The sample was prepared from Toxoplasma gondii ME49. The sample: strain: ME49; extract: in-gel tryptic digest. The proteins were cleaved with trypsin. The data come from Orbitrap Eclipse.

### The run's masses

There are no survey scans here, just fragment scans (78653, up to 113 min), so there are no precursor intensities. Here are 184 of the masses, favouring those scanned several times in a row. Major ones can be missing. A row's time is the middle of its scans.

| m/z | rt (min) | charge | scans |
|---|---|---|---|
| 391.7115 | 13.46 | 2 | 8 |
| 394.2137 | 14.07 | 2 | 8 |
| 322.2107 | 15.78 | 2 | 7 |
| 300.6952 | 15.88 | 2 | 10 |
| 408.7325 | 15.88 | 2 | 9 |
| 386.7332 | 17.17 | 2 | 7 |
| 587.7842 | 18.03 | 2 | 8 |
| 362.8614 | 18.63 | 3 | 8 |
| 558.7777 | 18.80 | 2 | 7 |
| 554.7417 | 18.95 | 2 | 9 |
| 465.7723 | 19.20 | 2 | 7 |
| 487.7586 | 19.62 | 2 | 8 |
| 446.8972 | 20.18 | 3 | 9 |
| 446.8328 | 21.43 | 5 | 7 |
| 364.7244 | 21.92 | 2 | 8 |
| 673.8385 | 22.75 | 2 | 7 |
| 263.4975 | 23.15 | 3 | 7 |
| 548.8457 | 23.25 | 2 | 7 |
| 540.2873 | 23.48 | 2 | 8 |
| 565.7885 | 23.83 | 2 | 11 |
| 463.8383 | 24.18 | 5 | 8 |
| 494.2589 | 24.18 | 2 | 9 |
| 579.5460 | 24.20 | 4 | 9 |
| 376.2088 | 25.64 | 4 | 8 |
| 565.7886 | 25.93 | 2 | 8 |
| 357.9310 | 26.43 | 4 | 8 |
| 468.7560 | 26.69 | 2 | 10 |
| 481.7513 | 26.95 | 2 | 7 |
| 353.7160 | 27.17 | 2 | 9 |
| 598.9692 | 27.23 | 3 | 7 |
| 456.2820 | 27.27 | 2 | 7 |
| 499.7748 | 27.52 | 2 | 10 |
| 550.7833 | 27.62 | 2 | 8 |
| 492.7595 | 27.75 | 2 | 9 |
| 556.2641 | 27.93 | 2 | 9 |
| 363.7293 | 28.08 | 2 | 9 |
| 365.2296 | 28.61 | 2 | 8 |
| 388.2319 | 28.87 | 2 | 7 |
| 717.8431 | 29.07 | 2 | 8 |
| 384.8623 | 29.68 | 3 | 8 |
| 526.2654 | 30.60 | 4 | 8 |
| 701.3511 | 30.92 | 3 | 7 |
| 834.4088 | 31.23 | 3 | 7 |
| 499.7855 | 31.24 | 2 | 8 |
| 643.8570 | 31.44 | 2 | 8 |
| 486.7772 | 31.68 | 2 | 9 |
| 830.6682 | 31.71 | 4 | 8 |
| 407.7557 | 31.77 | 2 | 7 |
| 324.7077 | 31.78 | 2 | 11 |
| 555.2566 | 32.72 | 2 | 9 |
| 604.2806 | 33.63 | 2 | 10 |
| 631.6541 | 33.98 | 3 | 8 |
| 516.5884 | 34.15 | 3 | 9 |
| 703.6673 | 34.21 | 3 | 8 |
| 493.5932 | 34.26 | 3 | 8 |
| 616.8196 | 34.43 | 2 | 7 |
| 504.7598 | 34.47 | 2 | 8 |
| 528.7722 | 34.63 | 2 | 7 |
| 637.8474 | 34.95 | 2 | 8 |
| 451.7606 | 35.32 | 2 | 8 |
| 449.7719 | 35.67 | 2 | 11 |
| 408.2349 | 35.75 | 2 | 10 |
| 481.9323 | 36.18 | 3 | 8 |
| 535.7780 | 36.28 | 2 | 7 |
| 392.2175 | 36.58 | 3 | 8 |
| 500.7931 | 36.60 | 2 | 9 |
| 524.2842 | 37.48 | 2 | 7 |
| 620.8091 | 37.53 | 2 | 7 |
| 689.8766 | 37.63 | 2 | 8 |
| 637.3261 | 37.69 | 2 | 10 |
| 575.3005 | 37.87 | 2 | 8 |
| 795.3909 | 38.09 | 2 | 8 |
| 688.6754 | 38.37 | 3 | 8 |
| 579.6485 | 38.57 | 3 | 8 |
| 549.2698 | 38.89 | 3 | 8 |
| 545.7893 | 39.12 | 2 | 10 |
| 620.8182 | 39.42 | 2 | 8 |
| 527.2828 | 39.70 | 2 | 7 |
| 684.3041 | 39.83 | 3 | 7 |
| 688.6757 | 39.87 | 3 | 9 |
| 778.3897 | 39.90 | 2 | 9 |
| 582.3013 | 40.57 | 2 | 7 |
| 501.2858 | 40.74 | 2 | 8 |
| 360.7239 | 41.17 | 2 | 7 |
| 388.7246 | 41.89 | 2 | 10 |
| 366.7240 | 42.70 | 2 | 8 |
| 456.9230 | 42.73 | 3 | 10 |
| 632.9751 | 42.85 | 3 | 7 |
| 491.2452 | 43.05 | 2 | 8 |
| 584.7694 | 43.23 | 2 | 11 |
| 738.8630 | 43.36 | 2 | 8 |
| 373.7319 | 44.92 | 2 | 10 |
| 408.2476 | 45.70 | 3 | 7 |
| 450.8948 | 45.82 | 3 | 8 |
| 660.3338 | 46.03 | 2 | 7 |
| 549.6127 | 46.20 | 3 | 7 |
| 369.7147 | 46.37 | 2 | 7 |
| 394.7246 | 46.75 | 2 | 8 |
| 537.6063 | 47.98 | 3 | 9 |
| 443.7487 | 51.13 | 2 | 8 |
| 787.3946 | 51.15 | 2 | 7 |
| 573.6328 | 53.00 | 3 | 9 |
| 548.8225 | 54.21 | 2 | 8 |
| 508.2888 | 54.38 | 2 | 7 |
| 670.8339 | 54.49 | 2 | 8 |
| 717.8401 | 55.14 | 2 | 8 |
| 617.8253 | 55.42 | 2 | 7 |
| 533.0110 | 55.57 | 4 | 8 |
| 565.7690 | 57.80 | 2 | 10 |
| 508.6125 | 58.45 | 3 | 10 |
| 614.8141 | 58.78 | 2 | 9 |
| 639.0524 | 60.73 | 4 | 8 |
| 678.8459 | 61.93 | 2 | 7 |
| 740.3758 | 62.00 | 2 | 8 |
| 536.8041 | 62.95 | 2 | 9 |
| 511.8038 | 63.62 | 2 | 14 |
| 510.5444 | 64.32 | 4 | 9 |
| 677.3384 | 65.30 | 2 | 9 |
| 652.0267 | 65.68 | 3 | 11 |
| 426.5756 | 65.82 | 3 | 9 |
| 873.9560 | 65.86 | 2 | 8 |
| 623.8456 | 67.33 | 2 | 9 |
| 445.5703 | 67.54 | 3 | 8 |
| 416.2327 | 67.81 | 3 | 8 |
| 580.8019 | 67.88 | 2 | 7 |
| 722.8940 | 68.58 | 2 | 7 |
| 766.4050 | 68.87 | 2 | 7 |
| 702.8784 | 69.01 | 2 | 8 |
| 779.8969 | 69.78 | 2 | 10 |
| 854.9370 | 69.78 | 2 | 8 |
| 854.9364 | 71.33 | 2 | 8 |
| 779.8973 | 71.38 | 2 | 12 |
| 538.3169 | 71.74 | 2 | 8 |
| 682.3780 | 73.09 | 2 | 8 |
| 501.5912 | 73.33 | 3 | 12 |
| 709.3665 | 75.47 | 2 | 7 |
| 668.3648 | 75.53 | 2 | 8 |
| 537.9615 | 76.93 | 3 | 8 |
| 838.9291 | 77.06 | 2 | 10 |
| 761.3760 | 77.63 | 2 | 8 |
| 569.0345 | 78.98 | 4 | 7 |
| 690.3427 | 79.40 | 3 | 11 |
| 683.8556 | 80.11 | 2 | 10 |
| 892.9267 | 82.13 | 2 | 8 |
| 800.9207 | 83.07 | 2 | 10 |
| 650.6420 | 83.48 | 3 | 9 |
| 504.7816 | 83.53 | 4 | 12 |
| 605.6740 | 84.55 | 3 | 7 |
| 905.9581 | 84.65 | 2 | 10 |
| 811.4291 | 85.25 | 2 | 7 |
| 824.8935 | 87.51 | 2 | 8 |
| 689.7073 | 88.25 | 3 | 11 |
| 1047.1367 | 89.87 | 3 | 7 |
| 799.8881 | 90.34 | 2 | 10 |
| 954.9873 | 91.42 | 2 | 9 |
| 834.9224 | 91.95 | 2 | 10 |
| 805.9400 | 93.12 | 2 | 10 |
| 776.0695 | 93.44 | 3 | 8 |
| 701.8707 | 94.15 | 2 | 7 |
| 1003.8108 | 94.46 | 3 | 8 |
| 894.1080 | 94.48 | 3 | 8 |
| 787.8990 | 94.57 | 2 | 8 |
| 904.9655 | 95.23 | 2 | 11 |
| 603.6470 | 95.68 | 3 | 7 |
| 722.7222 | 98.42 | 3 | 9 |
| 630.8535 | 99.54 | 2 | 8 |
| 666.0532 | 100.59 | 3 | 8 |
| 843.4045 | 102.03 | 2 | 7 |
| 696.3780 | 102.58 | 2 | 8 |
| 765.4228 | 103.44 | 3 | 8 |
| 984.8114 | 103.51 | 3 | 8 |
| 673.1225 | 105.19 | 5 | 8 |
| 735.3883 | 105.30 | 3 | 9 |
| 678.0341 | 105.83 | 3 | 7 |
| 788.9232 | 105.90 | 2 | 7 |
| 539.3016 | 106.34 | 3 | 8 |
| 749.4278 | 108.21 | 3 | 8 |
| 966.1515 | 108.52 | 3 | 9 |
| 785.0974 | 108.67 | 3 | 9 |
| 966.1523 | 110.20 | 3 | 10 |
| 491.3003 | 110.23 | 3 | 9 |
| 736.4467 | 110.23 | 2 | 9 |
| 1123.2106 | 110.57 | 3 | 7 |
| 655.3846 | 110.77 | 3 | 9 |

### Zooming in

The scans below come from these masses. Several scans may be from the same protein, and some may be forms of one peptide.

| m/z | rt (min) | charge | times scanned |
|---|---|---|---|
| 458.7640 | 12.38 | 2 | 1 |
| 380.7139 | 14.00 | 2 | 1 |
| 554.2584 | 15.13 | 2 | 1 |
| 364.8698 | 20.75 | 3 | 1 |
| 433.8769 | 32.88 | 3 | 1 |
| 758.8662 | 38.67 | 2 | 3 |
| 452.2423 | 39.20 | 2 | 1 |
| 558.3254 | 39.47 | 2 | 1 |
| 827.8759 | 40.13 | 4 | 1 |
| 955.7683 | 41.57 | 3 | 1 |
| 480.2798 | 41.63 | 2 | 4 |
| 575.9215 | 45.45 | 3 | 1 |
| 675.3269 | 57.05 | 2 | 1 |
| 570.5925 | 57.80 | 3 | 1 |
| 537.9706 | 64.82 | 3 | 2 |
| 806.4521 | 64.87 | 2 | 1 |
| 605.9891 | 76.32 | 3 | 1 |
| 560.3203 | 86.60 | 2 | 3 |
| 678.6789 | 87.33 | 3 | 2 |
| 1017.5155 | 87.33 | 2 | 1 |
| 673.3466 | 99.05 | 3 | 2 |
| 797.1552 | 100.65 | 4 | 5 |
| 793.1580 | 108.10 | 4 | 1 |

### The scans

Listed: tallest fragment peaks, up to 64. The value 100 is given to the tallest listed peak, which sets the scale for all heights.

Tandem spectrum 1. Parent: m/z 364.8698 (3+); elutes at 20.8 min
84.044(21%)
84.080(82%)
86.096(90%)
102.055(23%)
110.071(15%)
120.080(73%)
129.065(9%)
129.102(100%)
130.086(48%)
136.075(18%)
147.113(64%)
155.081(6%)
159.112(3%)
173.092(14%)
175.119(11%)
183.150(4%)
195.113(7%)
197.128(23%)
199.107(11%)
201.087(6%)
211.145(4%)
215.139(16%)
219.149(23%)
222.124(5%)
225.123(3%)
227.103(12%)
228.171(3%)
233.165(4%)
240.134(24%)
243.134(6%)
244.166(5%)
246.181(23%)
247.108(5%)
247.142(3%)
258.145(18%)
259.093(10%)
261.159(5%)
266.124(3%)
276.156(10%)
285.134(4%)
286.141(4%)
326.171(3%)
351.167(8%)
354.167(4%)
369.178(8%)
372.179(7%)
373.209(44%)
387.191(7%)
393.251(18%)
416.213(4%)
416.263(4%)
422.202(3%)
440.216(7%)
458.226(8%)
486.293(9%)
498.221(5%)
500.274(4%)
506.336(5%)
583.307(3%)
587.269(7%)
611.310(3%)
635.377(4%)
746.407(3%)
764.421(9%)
What each peak is:
  147.11 y1 +K
  246.18 y2 +V
  393.25 y3 +F
  197.13 y3^2
  506.34 y4 +I
  635.38 y5 +E
  764.42 y6 +E
  201.09 b2 +AE
  458.23 b4 +KE
  587.27 b5 +E
  129.10 y1-H2O
  130.09 y1-NH3
  228.17 y2-H2O
  746.41 y6-H2O
  440.22 b4-H2O
  285.13 b5-H2O^2
  173.09 a2
  215.14 int(EI-CO)
  219.15 int(FV-CO)
  225.12 int(EI-H2O)
  233.17 int(IF-CO)
  240.13 int(EK-H2O)
  243.13 int(EI)
  247.14 int(FV)
  258.15 int(EK)
  259.09 int(EE)
  261.16 int(IF)
  354.17 int(EEI-H2O)
  369.18 int(EKE-H2O)
  372.18 int(EEI)
  387.19 int(EKE)
  500.27 int(KEEI)
  84.04 immonium E-H2O
  84.08 immonium K-NH3
  86.10 immonium L/I
  102.06 immonium E
  120.08 immonium F
Top candidate: AEKEEIFVK (firm, 99%)

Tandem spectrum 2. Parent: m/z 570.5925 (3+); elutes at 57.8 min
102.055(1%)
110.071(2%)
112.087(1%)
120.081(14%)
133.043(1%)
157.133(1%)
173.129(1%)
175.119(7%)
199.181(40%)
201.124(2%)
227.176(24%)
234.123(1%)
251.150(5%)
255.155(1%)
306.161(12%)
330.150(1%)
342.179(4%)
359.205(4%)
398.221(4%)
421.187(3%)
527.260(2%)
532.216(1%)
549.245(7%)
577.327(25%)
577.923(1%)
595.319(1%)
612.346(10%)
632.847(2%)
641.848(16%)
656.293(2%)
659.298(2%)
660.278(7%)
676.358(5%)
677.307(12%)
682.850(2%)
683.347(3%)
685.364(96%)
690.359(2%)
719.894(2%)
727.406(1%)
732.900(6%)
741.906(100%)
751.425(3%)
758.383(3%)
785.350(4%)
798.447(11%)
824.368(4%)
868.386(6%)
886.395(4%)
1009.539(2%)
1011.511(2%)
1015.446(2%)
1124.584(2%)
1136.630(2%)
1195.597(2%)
What each peak is:
  175.12 y1 +R
  306.16 y2 +M
  421.19 y3 +D
  549.25 y4 +Q
  677.31 y5 +Q
  824.37 y6 +F
  251.15 b2 +LH
  398.22 b3 +F
  527.26 b4 +E
  656.29 b5 +E
  785.35 b6 +E
  886.40 b7 +T
  532.22 y4-NH3
  659.30 y5-H2O
  660.28 y5-NH3
  330.15 y5-H2O^2
  868.39 b7-H2O
  1015.45 b8-H2O
  102.06 immonium E
  110.07 immonium H
  112.09 immonium R-NH3
  120.08 immonium F
Top candidate: LHFEEETFQQDMR (firm, 99%)

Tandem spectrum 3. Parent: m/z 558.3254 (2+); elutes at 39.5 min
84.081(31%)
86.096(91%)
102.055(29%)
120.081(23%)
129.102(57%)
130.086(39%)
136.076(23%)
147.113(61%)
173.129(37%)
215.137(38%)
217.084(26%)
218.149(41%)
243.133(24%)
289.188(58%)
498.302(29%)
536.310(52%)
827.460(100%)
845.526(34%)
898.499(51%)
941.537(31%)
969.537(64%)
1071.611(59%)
What each peak is:
  147.11 y1 +K
  218.15 y2 +A
  289.19 y3 +A
  498.30 b4
  827.46 b7 +SIE
  898.50 b8 +A
  969.54 b9 +A
  129.10 y1-H2O
  130.09 y1-NH3
  941.54 y9-H2O
  215.14 int(IE-CO)
  243.13 int(IE)
  84.08 immonium K-NH3
  86.10 immonium L/I
  102.06 immonium E
Top candidate: RLLDSIEAAK (good, 90%)

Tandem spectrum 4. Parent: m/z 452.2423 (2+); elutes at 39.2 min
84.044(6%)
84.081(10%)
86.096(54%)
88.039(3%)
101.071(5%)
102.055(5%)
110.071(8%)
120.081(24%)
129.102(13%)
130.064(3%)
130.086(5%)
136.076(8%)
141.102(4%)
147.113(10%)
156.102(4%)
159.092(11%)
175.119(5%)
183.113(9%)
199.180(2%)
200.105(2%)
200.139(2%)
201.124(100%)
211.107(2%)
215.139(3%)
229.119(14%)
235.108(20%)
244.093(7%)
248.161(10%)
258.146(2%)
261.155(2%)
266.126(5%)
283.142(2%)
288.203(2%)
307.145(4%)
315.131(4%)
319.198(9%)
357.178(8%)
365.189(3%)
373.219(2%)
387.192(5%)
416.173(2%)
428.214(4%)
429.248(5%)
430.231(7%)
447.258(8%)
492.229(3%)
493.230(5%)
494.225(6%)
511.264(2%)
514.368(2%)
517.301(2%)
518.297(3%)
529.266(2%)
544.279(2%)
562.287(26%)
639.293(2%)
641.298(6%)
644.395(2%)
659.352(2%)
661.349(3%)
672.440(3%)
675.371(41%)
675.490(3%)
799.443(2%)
What each peak is:
  147.11 y1 +K
  248.16 y2 +T
  319.20 y3 +A
  447.26 y4 +Q
  562.29 y5 +D
  675.37 y6 +L
  229.12 b2 +DL
  129.10 y1-H2O
  130.09 y1-NH3
  429.25 y4-H2O
  430.23 y4-NH3
  211.11 b2-H2O
  88.04 a1
  201.12 a2
  200.11 int(QA)
  244.09 int(DQ)
  315.13 int(DQA)
  357.18 int(LDQ)
  428.21 int(LDQA)
  84.04 immonium Q-NH3
  84.08 immonium K-NH3
  86.10 immonium L/I
  101.07 immonium Q
Top candidate: DLLDQATK (firm, 99%)

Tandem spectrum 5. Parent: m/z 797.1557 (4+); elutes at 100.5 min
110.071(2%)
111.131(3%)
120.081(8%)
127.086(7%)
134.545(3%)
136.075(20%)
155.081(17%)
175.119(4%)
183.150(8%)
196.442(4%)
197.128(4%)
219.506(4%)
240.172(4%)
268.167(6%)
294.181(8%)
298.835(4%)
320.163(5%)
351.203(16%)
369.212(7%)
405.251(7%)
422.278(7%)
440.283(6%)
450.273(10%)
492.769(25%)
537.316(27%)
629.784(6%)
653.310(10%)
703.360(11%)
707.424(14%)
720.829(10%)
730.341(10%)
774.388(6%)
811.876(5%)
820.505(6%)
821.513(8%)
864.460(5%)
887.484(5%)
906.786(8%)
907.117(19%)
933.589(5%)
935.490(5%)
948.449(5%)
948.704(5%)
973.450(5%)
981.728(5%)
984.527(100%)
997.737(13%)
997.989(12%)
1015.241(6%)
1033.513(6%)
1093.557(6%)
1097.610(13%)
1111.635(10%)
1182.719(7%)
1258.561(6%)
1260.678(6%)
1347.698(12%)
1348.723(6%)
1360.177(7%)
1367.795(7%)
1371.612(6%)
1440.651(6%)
What each peak is:
  175.12 y1 +R
  703.36 y5
  774.39 y6 +A
  887.48 y7 +L
  984.53 y8 +P
  492.77 y8^2
  1097.61 y9 +L
  1260.68 y10 +Y
  1347.70 y11 +S
  1033.51 y17^2
  906.79 y23^3
  155.08 b2 +GP
  268.17 b3 +L
  369.21 b4 +T
  1360.18 b25^2
  907.12 b25^3
  351.20 b4-H2O
  450.27 b5-H2O
  127.09 a2
  240.17 a3
  197.13 int(VP)
  653.31 int(PSM(+15.99)ALH)
  110.07 immonium H
  136.08 immonium Y
Top candidate: GPLTVPSM(+15.99)ALHPEDTYLSYLPLAHVYER (firm, 99%)

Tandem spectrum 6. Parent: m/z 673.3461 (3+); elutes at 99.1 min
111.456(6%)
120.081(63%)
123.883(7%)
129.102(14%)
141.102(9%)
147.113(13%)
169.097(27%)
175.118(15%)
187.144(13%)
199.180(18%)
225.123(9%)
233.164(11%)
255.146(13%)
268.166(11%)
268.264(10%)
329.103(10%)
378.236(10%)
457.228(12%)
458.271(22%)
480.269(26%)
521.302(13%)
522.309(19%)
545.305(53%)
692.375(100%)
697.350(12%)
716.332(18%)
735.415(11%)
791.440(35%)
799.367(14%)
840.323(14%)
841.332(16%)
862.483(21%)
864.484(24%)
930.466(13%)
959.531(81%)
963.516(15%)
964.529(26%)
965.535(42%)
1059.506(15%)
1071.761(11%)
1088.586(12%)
What each peak is:
  175.12 y1 +R
  458.27 y4 +SVP
  545.31 y5 +S
  692.38 y6 +F
  791.44 y7 +V
  862.48 y8 +A
  959.53 y9 +P
  480.27 y9^2
  1088.59 y10 +E
  457.23 b4
  716.33 b6 +MQ
  930.47 b8 +TL
  1059.51 b9 +E
  255.15 y2-NH3
  799.37 b7-H2O
  199.18 a2
  141.10 int(PA-CO)
  169.10 int(PA)
  268.17 int(PAV)
  120.08 immonium F
Top candidate: LLDDMQTLEPAVFSSVPR (firm, 99%)

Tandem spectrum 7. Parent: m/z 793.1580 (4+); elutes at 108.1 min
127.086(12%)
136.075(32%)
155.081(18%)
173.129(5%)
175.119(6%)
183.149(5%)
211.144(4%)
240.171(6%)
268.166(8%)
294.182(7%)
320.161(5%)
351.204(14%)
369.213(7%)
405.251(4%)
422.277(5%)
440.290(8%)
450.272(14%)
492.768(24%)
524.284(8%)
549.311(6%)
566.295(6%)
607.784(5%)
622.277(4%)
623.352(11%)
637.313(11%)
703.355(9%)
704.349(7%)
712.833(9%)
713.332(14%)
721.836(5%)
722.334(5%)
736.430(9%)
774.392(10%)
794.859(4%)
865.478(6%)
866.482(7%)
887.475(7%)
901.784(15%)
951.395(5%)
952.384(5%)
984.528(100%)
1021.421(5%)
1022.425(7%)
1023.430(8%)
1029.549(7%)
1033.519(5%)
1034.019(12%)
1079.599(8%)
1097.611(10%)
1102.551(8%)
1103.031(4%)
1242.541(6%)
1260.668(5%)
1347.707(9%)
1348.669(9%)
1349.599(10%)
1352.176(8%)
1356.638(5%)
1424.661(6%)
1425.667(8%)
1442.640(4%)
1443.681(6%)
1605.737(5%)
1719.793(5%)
Against scan 5, this peptide measures about 15.99 Da lighter. The peaks in common include that scan's y6, y7, y8, y8^2, y9, y10, y11 and y17^2.
What each peak is:
  175.12 y1 +R
  566.30 y4 +VYE
  703.36 y5 +H
  774.39 y6 +A
  887.48 y7 +L
  984.53 y8 +P
  492.77 y8^2
  1097.61 y9 +L
  549.31 y9^2
  1260.67 y10 +Y
  1347.71 y11 +S
  1033.52 y17^2
  155.08 b2 +GP
  268.17 b3 +L
  369.21 b4 +T
  1079.60 y9-H2O
  351.20 b4-H2O
  450.27 b5-H2O
  127.09 a2
  240.17 a3
  183.15 int(PL-CO)
  211.14 int(PL)
  637.31 int(PSMALH)
  136.08 immonium Y
Top candidate: GPLTVPSMALHPEDTYLSYLPLAHVYER (firm, 99%)

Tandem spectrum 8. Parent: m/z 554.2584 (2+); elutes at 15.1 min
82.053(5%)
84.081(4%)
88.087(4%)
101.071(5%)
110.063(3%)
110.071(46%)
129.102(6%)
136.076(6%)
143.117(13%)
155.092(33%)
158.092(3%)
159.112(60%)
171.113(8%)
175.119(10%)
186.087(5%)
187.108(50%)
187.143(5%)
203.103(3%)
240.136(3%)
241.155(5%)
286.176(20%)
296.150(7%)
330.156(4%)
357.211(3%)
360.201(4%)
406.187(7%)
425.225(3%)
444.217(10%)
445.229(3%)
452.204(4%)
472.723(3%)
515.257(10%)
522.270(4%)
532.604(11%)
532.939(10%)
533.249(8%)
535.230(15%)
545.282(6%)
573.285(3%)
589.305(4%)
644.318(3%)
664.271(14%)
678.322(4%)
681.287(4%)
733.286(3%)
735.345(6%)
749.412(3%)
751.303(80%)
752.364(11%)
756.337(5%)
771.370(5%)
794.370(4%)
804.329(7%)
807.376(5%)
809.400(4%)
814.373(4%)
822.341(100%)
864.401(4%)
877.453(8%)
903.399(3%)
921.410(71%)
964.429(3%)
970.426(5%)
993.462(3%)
What each peak is:
  175.12 y1 +R
  406.19 y3 +C(+57.02)A
  535.23 y4 +E
  664.27 y5 +E
  751.30 y6 +S
  822.34 y7 +A
  921.41 y8 +V
  187.11 b2 +SV
  286.18 b3 +V
  357.21 b4 +A
  573.29 b6 +SE
  158.09 y1-NH3
  733.29 y6-H2O
  804.33 y7-H2O
  903.40 y8-H2O
  452.20 y8-H2O^2
  159.11 a2
  143.12 int(VA-CO)
  171.11 int(VA)
Top candidate: SVVASEEC(+57.02)AR (firm, 99%)

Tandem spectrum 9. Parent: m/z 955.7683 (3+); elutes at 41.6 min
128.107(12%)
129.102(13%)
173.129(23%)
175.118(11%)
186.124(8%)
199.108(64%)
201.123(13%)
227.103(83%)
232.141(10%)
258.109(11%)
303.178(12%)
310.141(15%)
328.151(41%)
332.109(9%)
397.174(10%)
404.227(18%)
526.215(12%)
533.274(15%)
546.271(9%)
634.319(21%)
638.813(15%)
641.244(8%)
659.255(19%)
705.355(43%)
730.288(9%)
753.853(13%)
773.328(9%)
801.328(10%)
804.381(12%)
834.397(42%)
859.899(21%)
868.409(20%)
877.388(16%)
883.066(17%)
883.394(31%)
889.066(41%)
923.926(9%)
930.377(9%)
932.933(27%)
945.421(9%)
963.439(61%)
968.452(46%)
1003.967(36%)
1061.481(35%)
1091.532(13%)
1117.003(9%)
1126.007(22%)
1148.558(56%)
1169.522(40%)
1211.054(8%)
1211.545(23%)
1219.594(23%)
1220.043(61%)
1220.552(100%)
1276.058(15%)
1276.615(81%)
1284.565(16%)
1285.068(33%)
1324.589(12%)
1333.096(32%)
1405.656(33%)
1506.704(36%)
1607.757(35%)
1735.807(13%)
What each peak is:
  175.12 y1 +R
  232.14 y2 +G
  303.18 y3 +A
  404.23 y4 +T
  533.27 y5 +E
  634.32 y6 +T
  705.36 y7 +A
  834.40 y8 +E
  963.44 y9 +E
  1091.53 y10 +K
  546.27 y10^2
  1148.56 y11 +G
  1219.59 y12 +A
  1276.62 y13 +G
  638.81 y13^2
  1405.66 y14 +E
  1506.70 y15 +T
  753.85 y15^2
  1607.76 y16 +T
  804.38 y16^2
  1735.81 y17 +Q
  868.41 y17^2
  932.93 y18^2 +E
  968.45 y19^2 +A
  1003.97 y20^2 +A
  1061.48 y21^2 +D
  1126.01 y22^2 +E
  1169.52 y23^2 +S
  1220.04 y24^2 +T
  1284.57 y25^2 +E
  1333.10 y26^2 +P
  889.07 y26^3
  201.12 b2 +VT
  945.42 y9-H2O
  859.90 y17-NH3^2
  923.93 y18-H2O^2
  1117.00 y22-H2O^2
  1276.06 y25-NH3^2
  1324.59 y26-NH3^2
  173.13 a2
  186.12 int(GK)
  199.11 int(TP)
  227.10 int(PE)
  258.11 int(EQ)
  310.14 int(TPE-H2O)
  328.15 int(TPE)
  332.11 int(SED)
  659.26 int(PETSED)
  1220.55 y24^2 13C
  1285.07 y25^2 13C
Top candidate: VTPETSEDAAEQTTEGAGKEEATETAGR (firm, 99%)

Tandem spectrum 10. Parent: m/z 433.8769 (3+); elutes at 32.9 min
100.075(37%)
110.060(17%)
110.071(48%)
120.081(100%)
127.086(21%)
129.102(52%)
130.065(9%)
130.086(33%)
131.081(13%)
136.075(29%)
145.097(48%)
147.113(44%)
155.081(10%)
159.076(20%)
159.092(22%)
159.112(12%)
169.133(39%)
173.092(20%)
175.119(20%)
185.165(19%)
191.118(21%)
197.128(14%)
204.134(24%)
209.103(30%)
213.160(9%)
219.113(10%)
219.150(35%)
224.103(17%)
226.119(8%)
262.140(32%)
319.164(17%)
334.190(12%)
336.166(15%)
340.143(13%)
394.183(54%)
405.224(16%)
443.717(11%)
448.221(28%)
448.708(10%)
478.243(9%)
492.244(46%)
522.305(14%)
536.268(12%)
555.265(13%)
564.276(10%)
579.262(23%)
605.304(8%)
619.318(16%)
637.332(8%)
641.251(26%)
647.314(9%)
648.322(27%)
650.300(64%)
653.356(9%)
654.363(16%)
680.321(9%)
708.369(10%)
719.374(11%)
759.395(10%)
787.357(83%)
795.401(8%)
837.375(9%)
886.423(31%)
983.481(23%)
What each peak is:
  147.11 y1 +K
  262.14 y2 +D
  448.22 y3 +W
  579.26 y4 +M
  650.30 y5 +A
  787.36 y6 +H
  394.18 y6^2
  886.42 y7 +V
  443.72 y7^2
  983.48 y8 +P
  492.24 y8^2
  564.28 y10^2 +GS
  173.09 b2 +AT
  129.10 y1-H2O
  130.09 y1-NH3
  555.27 y10-H2O^2
  155.08 b2-H2O
  145.10 a2
  131.08 int(TG-CO)
  159.08 int(TG)
  169.13 int(PV-CO)
  197.13 int(PV)
  209.10 int(HA)
  334.19 int(PVH)
  340.14 int(HAM)
  405.22 int(PVHA)
  536.27 int(PVHAM)
  110.07 immonium H
  159.09 immonium W
Top candidate: ATGSPVHAMWDK (firm, 99%)

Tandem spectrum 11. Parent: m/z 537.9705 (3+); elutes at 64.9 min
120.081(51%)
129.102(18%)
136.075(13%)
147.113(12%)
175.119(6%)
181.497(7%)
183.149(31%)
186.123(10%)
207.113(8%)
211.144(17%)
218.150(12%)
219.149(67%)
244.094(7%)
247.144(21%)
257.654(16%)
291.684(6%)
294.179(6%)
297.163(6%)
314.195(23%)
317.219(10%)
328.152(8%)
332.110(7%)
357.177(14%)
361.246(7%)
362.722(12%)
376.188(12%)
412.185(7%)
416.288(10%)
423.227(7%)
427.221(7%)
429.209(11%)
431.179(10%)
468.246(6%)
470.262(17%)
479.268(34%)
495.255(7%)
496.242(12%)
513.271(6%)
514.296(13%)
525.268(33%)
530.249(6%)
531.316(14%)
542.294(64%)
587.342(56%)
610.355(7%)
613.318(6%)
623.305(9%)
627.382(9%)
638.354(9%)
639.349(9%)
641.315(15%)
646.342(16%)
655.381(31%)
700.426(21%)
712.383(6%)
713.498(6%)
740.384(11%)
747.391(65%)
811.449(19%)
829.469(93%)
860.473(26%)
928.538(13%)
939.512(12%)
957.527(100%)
What each peak is:
  147.11 y1 +K
  218.15 y2 +A
  317.22 y3 +V
  416.29 y4 +V
  531.32 y5 +D
  646.34 y6 +D
  747.39 y7 +T
  860.47 y8 +L
  957.53 y9 +P
  479.27 y9^2
  186.12 b2 +GK
  429.21 b4 +EN
  542.29 b5 +L
  655.38 b6 +I
  129.10 y1-H2O
  939.51 y9-H2O
  470.26 y9-H2O^2
  412.19 b4-NH3
  525.27 b5-NH3
  638.35 b6-NH3
  514.30 a5
  627.38 a6
  183.15 int(IP-CO)
  211.14 int(IP)
  244.09 int(EN)
  332.11 int(TDD)
  357.18 int(ENL)
  427.22 int(PLTD)
  431.18 int(TDDV)
  641.32 int(PLTDDV)
Top candidate: GKENLIPLTDDVVAK (firm, 99%)

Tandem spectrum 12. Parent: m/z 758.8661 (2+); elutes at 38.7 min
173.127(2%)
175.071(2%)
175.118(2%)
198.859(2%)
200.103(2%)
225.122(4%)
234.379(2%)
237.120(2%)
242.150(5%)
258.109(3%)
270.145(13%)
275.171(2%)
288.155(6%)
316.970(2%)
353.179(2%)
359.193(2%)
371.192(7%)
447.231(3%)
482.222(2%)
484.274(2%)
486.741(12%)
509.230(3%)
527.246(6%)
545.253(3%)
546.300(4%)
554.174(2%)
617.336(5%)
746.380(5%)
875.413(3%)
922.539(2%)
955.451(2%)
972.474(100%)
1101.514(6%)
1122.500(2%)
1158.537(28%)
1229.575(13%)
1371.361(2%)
What each peak is:
  175.12 y1 +R
  447.23 y4 +NAS
  546.30 y5 +V
  617.34 y6 +A
  746.38 y7 +E
  875.41 y8 +E
  972.47 y9 +P
  486.74 y9^2
  1101.51 y10 +E
  1158.54 y11 +G
  1229.58 y12 +A
  175.07 b2 +SS
  288.16 b3 +L
  359.19 b4 +A
  545.25 b6 +GE
  955.45 y9-NH3
  270.15 b3-H2O
  527.25 b6-H2O
  242.15 int(LAG)
  258.11 int(AGE)
  371.19 int(LAGE)
Top candidate: SSLAGEPEEAVNASR (firm, 99%)

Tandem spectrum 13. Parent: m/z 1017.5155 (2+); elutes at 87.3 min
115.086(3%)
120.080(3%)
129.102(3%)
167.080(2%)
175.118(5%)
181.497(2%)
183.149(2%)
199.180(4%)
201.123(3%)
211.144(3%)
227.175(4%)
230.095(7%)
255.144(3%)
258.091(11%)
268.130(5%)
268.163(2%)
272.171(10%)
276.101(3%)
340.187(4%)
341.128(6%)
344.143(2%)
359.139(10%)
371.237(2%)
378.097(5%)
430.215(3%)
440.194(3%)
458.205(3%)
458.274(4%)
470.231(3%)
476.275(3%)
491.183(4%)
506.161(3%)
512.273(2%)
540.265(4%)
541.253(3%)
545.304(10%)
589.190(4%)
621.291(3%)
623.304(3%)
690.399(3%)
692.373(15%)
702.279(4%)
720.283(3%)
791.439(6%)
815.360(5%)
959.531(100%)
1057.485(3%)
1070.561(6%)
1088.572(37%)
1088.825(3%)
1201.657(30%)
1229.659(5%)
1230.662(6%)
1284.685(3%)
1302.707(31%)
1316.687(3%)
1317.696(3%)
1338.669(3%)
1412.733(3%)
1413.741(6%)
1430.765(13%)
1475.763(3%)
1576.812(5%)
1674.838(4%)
Compared with scan 6, this peptide measures about 16.00 Da heavier. Shared peaks include scan 6's y1, y4, y5, y6, y7, y9 and y10.
What each peak is:
  175.12 y1 +R
  272.17 y2 +P
  371.24 y3 +V
  458.27 y4 +S
  545.30 y5 +S
  692.37 y6 +F
  791.44 y7 +V
  959.53 y9 +PA
  1088.57 y10 +E
  1201.66 y11 +L
  1302.71 y12 +T
  1430.77 y13 +Q
  227.18 b2 +LL
  255.14 y2-NH3
  1070.56 y10-H2O
  1284.69 y12-H2O
  1413.74 y13-NH3
  540.27 b5-CH4SO
  815.36 b7-H2O
  1057.49 b9-H2O
  199.18 a2
  268.16 int(PAV)
  276.10 int(M(+15.99)Q)
  340.19 int(LEP)
  344.14 int(LDD)
  378.10 int(DDM(+15.99))
  491.18 int(LDDM(+15.99))
  120.08 immonium F
Top candidate: LLDDM(+15.99)QTLEPAVFSSVPR (firm, 99%)

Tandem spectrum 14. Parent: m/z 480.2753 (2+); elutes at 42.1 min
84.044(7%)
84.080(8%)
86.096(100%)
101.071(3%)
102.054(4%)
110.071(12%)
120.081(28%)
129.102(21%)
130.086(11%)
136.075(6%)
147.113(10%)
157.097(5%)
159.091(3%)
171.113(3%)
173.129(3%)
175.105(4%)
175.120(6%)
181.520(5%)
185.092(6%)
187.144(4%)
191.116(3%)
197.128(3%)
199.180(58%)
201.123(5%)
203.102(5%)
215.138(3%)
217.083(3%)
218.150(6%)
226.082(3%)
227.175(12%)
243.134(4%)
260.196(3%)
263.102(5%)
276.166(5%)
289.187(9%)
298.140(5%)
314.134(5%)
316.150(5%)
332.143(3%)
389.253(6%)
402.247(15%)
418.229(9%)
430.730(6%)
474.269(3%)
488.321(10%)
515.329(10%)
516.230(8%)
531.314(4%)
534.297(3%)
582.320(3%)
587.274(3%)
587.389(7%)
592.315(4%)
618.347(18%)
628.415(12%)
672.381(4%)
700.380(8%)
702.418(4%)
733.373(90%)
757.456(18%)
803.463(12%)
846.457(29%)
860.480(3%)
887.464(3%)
Compared with scan 3, this peptide measures about 156.10 Da lighter. Shared peaks include scan 3's y1, y2 and y3.
What each peak is:
  147.11 y1 +K
  218.15 y2 +A
  289.19 y3 +A
  418.23 y4 +E
  531.31 y5 +I
  618.35 y6 +S
  733.37 y7 +D
  846.46 y8 +L
  227.18 b2 +LL
  129.10 y1-H2O
  130.09 y1-NH3
  201.12 y2-NH3
  199.18 a2
  215.14 int(IE-CO)
  243.13 int(IE)
  298.14 int(LDS-H2O)
  316.15 int(LDS)
  84.04 immonium E-H2O
  84.08 immonium K-NH3
  86.10 immonium L/I
  102.05 immonium E
Top candidate: LLDSIEAAK (firm, 99%)
Likely also present: TTELLGVAR/2 at m/z 480.28, with y1 175.12, b2 203.10, b3 332.14, y4 402.25, y5 515.33, y6 628.42, y7 757.46

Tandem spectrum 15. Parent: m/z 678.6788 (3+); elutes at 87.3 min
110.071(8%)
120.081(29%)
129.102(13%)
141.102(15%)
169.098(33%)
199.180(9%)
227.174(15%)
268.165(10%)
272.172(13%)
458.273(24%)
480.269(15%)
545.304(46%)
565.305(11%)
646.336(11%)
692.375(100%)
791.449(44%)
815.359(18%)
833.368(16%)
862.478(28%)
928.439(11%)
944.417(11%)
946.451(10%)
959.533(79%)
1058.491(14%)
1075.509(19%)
Same neutral mass as scan 13, at another charge and at about the same time. Recurring here: scan 13's b2, y2, y4, y5, y6, y7 and y9.
What each peak is:
  272.17 y2 +PR
  458.27 y4 +SV
  545.30 y5 +S
  692.38 y6 +F
  791.45 y7 +V
  862.48 y8 +A
  959.53 y9 +P
  480.27 y9^2
  227.17 b2 +LL
  833.37 b7
  946.45 b8 +L
  1075.51 b9 +E
  815.36 b7-H2O
  928.44 b8-H2O
  199.18 a2
  141.10 int(PA-CO)
  169.10 int(PA)
  268.17 int(PAV)
  120.08 immonium F
Top candidate: LLDDM(+15.99)QTLEPAVFSSVPR (firm, 99%)

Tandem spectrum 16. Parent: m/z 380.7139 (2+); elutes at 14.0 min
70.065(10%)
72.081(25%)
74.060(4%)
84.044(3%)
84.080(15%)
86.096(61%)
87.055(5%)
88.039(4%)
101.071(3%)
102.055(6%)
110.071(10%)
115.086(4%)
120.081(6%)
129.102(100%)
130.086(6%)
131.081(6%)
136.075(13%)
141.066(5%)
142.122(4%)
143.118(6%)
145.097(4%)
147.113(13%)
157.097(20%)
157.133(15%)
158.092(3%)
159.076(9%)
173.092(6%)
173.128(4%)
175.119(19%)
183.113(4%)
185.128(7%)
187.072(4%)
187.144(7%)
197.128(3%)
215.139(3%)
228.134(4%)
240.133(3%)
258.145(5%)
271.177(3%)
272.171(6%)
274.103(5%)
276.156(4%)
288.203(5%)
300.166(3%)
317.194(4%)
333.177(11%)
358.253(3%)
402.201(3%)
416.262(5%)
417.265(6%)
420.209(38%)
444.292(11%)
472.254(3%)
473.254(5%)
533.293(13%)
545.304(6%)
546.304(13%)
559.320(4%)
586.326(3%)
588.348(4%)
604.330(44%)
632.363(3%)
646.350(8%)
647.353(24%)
What each peak is:
  147.11 y1 +K
  276.16 y2 +E
  333.18 y3 +G
  420.21 y4 +S
  533.29 y5 +I
  604.33 y6 +A
  157.10 b2 +GV
  228.13 b3 +A
  130.09 y1-NH3
  258.15 y2-H2O
  402.20 y4-H2O
  129.10 a2
  157.13 int(AI-CO)
  159.08 int(GE-CO)
  185.13 int(AI)
  187.07 int(GE)
  274.10 int(SGE)
  72.08 immonium V
  84.04 immonium E-H2O
  84.08 immonium K-NH3
  86.10 immonium L/I
  102.06 immonium E
Top candidate: GVAISGEK (firm, 99%)

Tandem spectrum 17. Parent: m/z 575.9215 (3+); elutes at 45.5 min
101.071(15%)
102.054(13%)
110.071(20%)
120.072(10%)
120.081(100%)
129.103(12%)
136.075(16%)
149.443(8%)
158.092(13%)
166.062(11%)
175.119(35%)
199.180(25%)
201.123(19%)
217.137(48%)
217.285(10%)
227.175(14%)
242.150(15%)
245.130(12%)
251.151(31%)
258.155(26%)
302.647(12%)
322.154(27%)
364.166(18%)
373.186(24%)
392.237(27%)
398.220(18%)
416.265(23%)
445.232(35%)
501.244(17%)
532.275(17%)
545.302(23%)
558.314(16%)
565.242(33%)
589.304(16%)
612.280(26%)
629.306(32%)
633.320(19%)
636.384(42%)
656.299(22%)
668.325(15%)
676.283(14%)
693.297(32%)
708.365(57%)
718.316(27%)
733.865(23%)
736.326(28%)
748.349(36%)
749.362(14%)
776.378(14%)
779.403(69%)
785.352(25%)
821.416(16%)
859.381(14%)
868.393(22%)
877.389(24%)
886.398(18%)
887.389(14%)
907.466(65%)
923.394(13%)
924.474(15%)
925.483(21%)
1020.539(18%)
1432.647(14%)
Against scan 2, this peptide measures about 15.99 Da heavier. The peaks in common include that scan's b2, b3, b5, b6, b7 and y1. Moved by the same mass: scan 2's y2 to 322.15, y4 to 565.24, y5 to 693.30.
What each peak is:
  175.12 y1 +R
  322.15 y2 +M(+15.99)
  565.24 y4 +QD
  693.30 y5 +Q
  251.15 b2 +LH
  398.22 b3 +F
  656.30 b5 +EE
  785.35 b6 +E
  886.40 b7 +T
  158.09 y1-NH3
  258.16 y2-CH4SO
  373.19 y3-CH4SO
  501.24 y4-CH4SO
  923.39 y7-H2O
  868.39 b7-H2O
  101.07 immonium Q
  102.05 immonium E
  110.07 immonium H
  120.08 immonium F
Top candidate: LHFEEETFQQDM(+15.99)R (firm, 99%)
Likely also present: MLQAYEAVAR/2 at m/z 576.30, with b2 245.13, y4 416.27, y5 545.30, y6 708.37, y7 779.40, y8 907.47

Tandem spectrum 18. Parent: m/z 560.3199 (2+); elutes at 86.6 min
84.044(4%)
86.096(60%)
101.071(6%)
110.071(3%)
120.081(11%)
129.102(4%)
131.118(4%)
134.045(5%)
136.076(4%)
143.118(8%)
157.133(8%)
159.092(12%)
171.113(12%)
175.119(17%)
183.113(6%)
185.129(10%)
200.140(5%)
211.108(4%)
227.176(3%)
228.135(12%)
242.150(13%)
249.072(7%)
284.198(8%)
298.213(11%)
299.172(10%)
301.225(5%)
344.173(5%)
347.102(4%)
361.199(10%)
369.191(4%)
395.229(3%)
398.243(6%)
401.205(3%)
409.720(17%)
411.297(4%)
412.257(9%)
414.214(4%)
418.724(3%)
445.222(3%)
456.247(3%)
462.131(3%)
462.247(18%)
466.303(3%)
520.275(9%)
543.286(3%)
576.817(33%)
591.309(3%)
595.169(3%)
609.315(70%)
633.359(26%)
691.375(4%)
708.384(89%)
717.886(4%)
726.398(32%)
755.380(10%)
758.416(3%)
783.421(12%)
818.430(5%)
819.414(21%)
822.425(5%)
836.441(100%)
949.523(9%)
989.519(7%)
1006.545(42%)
What each peak is:
  175.12 y1 +R
  361.20 y2 +W
  462.25 y3 +T
  609.32 y4 +F
  708.38 y5 +V
  836.44 y6 +Q
  418.72 y6^2
  949.52 y7 +I
  1006.55 y8 +G
  171.11 b2 +LG
  284.20 b3 +I
  412.26 b4 +Q
  344.17 y2-NH3
  445.22 y3-NH3
  591.31 y4-H2O
  818.43 y6-H2O
  819.41 y6-NH3
  409.72 y6-H2O^2
  989.52 y8-NH3
  395.23 b4-NH3
  143.12 a2
  200.14 int(QV-CO)
  228.14 int(QV)
  242.15 int(IQ)
  299.17 int(GIQ)
  398.24 int(GIQV)
  84.04 immonium Q-NH3
  86.10 immonium L/I
  101.07 immonium Q
  120.08 immonium F
  159.09 immonium W
Top candidate: LGIQVFTWR (firm, 99%)

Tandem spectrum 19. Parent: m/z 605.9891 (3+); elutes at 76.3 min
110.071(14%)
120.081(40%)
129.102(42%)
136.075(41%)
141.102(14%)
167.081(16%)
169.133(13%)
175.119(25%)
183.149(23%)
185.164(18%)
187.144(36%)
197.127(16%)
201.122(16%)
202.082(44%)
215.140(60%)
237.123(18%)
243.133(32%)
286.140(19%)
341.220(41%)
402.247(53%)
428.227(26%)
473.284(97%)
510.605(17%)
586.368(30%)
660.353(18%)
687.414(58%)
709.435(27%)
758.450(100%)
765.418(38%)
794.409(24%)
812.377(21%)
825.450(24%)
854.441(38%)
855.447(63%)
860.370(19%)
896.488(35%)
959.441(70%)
What each peak is:
  175.12 y1 +R
  402.25 y4 +GAV
  473.28 y5 +A
  586.37 y6 +I
  687.41 y7 +T
  758.45 y8 +A
  812.38 b8
  959.44 b9 +F
  129.10 a2
  187.14 int(TI-CO)
  197.13 int(TI-H2O)
  215.14 int(TI)
  110.07 immonium H
  120.08 immonium F
Top candidate: GVLM(+15.99)SHGNFVATIAGAVR (good, 90%)

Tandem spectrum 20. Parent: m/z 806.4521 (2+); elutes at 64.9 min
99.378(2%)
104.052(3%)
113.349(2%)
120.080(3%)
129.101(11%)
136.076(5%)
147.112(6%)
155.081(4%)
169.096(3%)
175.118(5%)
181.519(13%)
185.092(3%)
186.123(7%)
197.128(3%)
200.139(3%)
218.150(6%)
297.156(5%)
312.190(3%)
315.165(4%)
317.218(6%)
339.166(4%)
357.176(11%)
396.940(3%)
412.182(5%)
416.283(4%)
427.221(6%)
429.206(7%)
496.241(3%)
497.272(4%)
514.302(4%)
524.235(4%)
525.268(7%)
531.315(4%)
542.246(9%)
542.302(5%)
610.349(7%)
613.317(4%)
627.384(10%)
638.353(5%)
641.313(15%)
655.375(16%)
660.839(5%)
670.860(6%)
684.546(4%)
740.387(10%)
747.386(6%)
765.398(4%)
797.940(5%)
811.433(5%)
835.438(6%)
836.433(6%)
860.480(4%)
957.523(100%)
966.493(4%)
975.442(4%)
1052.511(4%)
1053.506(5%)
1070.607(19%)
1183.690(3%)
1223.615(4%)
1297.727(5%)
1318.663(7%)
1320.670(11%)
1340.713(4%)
The same neutral mass as scan 11, at another charge and at about the same time. The peaks in common include that scan's b6, y1, y2, y3, y4, y5, y7 and y9.
What each peak is:
  147.11 y1 +K
  218.15 y2 +A
  317.22 y3 +V
  416.28 y4 +V
  531.32 y5 +D
  747.39 y7 +TD
  957.52 y9 +PL
  1070.61 y10 +I
  1183.69 y11 +L
  1297.73 y12 +N
  186.12 b2 +GK
  315.17 b3 +E
  429.21 b4 +N
  655.38 b6 +LI
  129.10 y1-H2O
  200.14 y2-H2O
  169.10 b2-NH3
  297.16 b3-H2O
  412.18 b4-NH3
  525.27 b5-NH3
  638.35 b6-NH3
  627.38 a6
  797.94 p-NH3^2
  312.19 int(PLT)
  339.17 int(ENL-H2O)
  357.18 int(ENL)
  427.22 int(PLTD)
  542.25 int(PLTDD)
  641.31 int(PLTDDV)
Top candidate: GKENLIPLTDDVVAK (firm, 99%)

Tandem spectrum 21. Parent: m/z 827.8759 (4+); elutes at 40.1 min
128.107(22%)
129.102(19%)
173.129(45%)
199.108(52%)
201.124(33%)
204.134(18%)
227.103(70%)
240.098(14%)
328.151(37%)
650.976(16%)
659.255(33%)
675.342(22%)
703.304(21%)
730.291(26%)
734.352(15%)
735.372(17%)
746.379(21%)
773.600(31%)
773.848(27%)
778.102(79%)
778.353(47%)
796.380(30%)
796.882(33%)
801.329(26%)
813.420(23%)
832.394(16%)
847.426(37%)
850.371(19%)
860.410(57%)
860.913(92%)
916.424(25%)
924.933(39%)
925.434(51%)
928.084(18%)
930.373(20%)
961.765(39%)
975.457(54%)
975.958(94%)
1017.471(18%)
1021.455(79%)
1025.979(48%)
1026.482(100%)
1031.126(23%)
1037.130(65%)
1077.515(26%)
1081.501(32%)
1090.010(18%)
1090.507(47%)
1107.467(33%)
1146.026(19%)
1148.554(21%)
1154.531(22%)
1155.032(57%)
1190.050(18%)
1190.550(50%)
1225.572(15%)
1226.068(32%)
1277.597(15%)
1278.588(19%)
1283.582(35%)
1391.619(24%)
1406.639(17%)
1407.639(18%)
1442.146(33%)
Compared with scan 9, the neutral mass is about 443.19 Da heavier. The peaks in common include that scan's b2. Shifted by that mass: that scan's y2 to 675.34 (y6 here), y3 to 746.38 (y7 here), y4 to 847.43 (y8 here), y6 to 1077.52 (y10 here), y7 to 1148.55 (y11 here).
What each peak is:
  204.13 y2 +GK
  675.34 y6
  746.38 y7 +A
  847.43 y8 +T
  1077.52 y10 +TE
  1148.55 y11 +A
  1277.60 y12 +E
  1406.64 y13 +E
  796.38 y15^2 +GK
  860.41 y17^2 +GA
  924.93 y18^2 +E
  975.46 y19^2 +T
  1025.98 y20^2 +T
  1090.01 y21^2 +Q
  1154.53 y22^2 +E
  1190.05 y23^2 +A
  1225.57 y24^2 +A
  201.12 b2 +VT
  129.10 y1-H2O
  916.42 y18-NH3^2
  1017.47 y20-NH3^2
  1081.50 y21-NH3^2
  1146.03 y22-NH3^2
  173.13 a2
  328.15 int(TPE)
  659.26 int(PETSED)
  796.88 y15^2 13C
  860.91 y17^2 13C
  925.43 y18^2 13C
  975.96 y19^2 13C
  1026.48 y20^2 13C
  1155.03 y22^2 13C
  1226.07 y24^2 13C
  1407.64 y13 13C
Top candidate: VTPETSEDAAEQTTEGAGKEEATETAGREEGK (firm, 99%)

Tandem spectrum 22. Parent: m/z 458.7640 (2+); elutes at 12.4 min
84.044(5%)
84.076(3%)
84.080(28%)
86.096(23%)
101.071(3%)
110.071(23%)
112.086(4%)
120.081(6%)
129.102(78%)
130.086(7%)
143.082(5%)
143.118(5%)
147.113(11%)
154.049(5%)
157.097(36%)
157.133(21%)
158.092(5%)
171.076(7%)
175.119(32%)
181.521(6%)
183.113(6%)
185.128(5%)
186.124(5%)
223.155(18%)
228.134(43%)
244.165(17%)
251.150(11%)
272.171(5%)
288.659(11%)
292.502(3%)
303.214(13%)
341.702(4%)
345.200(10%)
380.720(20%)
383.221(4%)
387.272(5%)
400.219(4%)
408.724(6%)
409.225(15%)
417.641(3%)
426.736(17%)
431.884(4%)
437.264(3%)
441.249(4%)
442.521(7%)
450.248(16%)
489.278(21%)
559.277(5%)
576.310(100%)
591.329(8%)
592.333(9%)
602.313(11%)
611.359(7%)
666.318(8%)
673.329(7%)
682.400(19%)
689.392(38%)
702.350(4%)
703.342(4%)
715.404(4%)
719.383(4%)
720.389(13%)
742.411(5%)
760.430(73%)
Relative to scan 16, this peptide measures about 156.10 Da heavier. Recurring here: scan 16's b2 and b3. Shifted by that mass: that scan's y1 to 303.21 (y2 here), y3 to 489.28 (y4 here), y4 to 576.31 (y5 here), y5 to 689.39 (y6 here), y6 to 760.43 (y7 here).
What each peak is:
  175.12 y1 +R
  303.21 y2 +K
  489.28 y4 +GE
  576.31 y5 +S
  288.66 y5^2
  689.39 y6 +I
  345.20 y6^2
  760.43 y7 +A
  380.72 y7^2
  157.10 b2 +GV
  228.13 b3 +A
  742.41 b8
  158.09 y1-NH3
  129.10 a2
  450.25 p-NH3^2
  157.13 int(AI-CO)
  185.13 int(AI)
  84.04 immonium E-H2O
  84.08 immonium K-NH3
  86.10 immonium L/I
  112.09 immonium R-NH3
Top candidate: GVAISGEKR (firm, 99%)

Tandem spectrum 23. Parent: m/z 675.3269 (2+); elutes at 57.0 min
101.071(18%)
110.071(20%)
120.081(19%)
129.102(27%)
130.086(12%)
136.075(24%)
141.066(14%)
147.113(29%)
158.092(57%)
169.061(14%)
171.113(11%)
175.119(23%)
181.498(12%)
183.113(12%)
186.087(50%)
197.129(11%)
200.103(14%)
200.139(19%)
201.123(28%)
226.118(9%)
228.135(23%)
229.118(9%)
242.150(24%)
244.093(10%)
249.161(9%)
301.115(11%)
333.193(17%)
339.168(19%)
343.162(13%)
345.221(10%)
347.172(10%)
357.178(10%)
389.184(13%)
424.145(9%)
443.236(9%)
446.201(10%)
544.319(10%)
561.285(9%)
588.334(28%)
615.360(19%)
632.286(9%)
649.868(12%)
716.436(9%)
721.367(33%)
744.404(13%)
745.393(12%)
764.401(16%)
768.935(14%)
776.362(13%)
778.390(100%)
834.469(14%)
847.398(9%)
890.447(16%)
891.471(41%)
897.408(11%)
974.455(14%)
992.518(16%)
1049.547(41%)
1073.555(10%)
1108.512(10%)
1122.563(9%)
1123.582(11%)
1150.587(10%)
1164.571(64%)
What each peak is:
  147.11 y1 +K
  333.19 y2 +W
  721.37 y5 +PYQ
  778.39 y6 +G
  891.47 y7 +L
  992.52 y8 +T
  1049.55 y9 +G
  1164.57 y10 +D
  186.09 b2 +NA
  301.12 b3 +D
  129.10 y1-H2O
  130.09 y1-NH3
  169.06 b2-NH3
  158.09 a2
  171.11 int(LG)
  244.09 int(ADG)
  389.18 int(PYQ)
  446.20 int(GPYQ)
  101.07 immonium Q
  136.08 immonium Y
Top candidate: NADGTLGPYQWK (firm, 99%)

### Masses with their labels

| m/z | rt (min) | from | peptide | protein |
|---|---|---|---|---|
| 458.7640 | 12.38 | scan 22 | GVAISGEKR | Long-chain fatty acid CoA ligase, putative (S8FA45) |
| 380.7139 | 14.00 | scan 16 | GVAISGEK | Long-chain fatty acid CoA ligase, putative (S8FA45) |
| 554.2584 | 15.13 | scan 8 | SVVASEEC(+57.02)AR | Long-chain fatty acid CoA ligase, putative (S8FA45) |
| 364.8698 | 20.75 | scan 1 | AEKEEIFVK | Long-chain fatty acid CoA ligase, putative (S8FA45) |
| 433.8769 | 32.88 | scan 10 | ATGSPVHAMWDK | Long-chain fatty acid CoA ligase, putative (S8FA45) |
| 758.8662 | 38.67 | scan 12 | SSLAGEPEEAVNASR | Long-chain fatty acid CoA ligase, putative (S8FA45) |
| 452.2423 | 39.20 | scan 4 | DLLDQATK | Long-chain fatty acid CoA ligase, putative (S8FA45) |
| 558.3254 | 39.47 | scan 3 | RLLDSIEAAK | Long-chain fatty acid CoA ligase, putative (S8FA45) |
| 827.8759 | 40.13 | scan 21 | VTPETSEDAAEQTTEGAGKEEATETAGREEGK | Long-chain fatty acid CoA ligase, putative (S8FA45) |
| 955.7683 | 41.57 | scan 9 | VTPETSEDAAEQTTEGAGKEEATETAGR | Long-chain fatty acid CoA ligase, putative (S8FA45) |
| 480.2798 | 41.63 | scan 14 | LLDSIEAAK | Long-chain fatty acid CoA ligase, putative (S8FA45) |
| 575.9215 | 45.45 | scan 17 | LHFEEETFQQDM(+15.99)R | Long-chain fatty acid CoA ligase, putative (S8FA45) |
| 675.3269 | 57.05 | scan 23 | NADGTLGPYQWK | Long-chain fatty acid CoA ligase, putative (S8FA45) |
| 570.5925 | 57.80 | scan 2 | LHFEEETFQQDMR | Long-chain fatty acid CoA ligase, putative (S8FA45) |
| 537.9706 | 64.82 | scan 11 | GKENLIPLTDDVVAK | Long-chain fatty acid CoA ligase, putative (S8FA45) |
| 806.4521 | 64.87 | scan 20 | GKENLIPLTDDVVAK | Long-chain fatty acid CoA ligase, putative (S8FA45) |
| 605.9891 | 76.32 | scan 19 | GVLM(+15.99)SHGNFVATIAGAVR | Long-chain fatty acid CoA ligase, putative (S8FA45) |
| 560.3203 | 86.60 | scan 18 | LGIQVFTWR | Long-chain fatty acid CoA ligase, putative (S8FA45) |
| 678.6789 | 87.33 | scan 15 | LLDDM(+15.99)QTLEPAVFSSVPR | Long-chain fatty acid CoA ligase, putative (S8FA45) |
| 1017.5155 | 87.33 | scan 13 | LLDDM(+15.99)QTLEPAVFSSVPR | Long-chain fatty acid CoA ligase, putative (S8FA45) |
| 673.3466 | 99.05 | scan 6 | LLDDMQTLEPAVFSSVPR | Long-chain fatty acid CoA ligase, putative (S8FA45) |
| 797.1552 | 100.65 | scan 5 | GPLTVPSM(+15.99)ALHPEDTYLSYLPLAHVYER | Long-chain fatty acid CoA ligase, putative (S8FA45) |
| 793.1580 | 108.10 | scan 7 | GPLTVPSMALHPEDTYLSYLPLAHVYER | Long-chain fatty acid CoA ligase, putative (S8FA45) |

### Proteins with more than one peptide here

- Scans 1, 2, 3, 4, 5, 6, 7, 8, 9, 10, 11, 12, 13, 14, 15, 16, 17, 18, 19, 20, 21, 22 and 23: 18 peptides of Long-chain fatty acid CoA ligase, putative (TGME49_243800, S8FA45). These scans cover residues 58-66, 74-85, 111-123, 172-238, 251-259, 273-289, 295-309, 328-373, 396-413 and 450-461 of its 758 residues.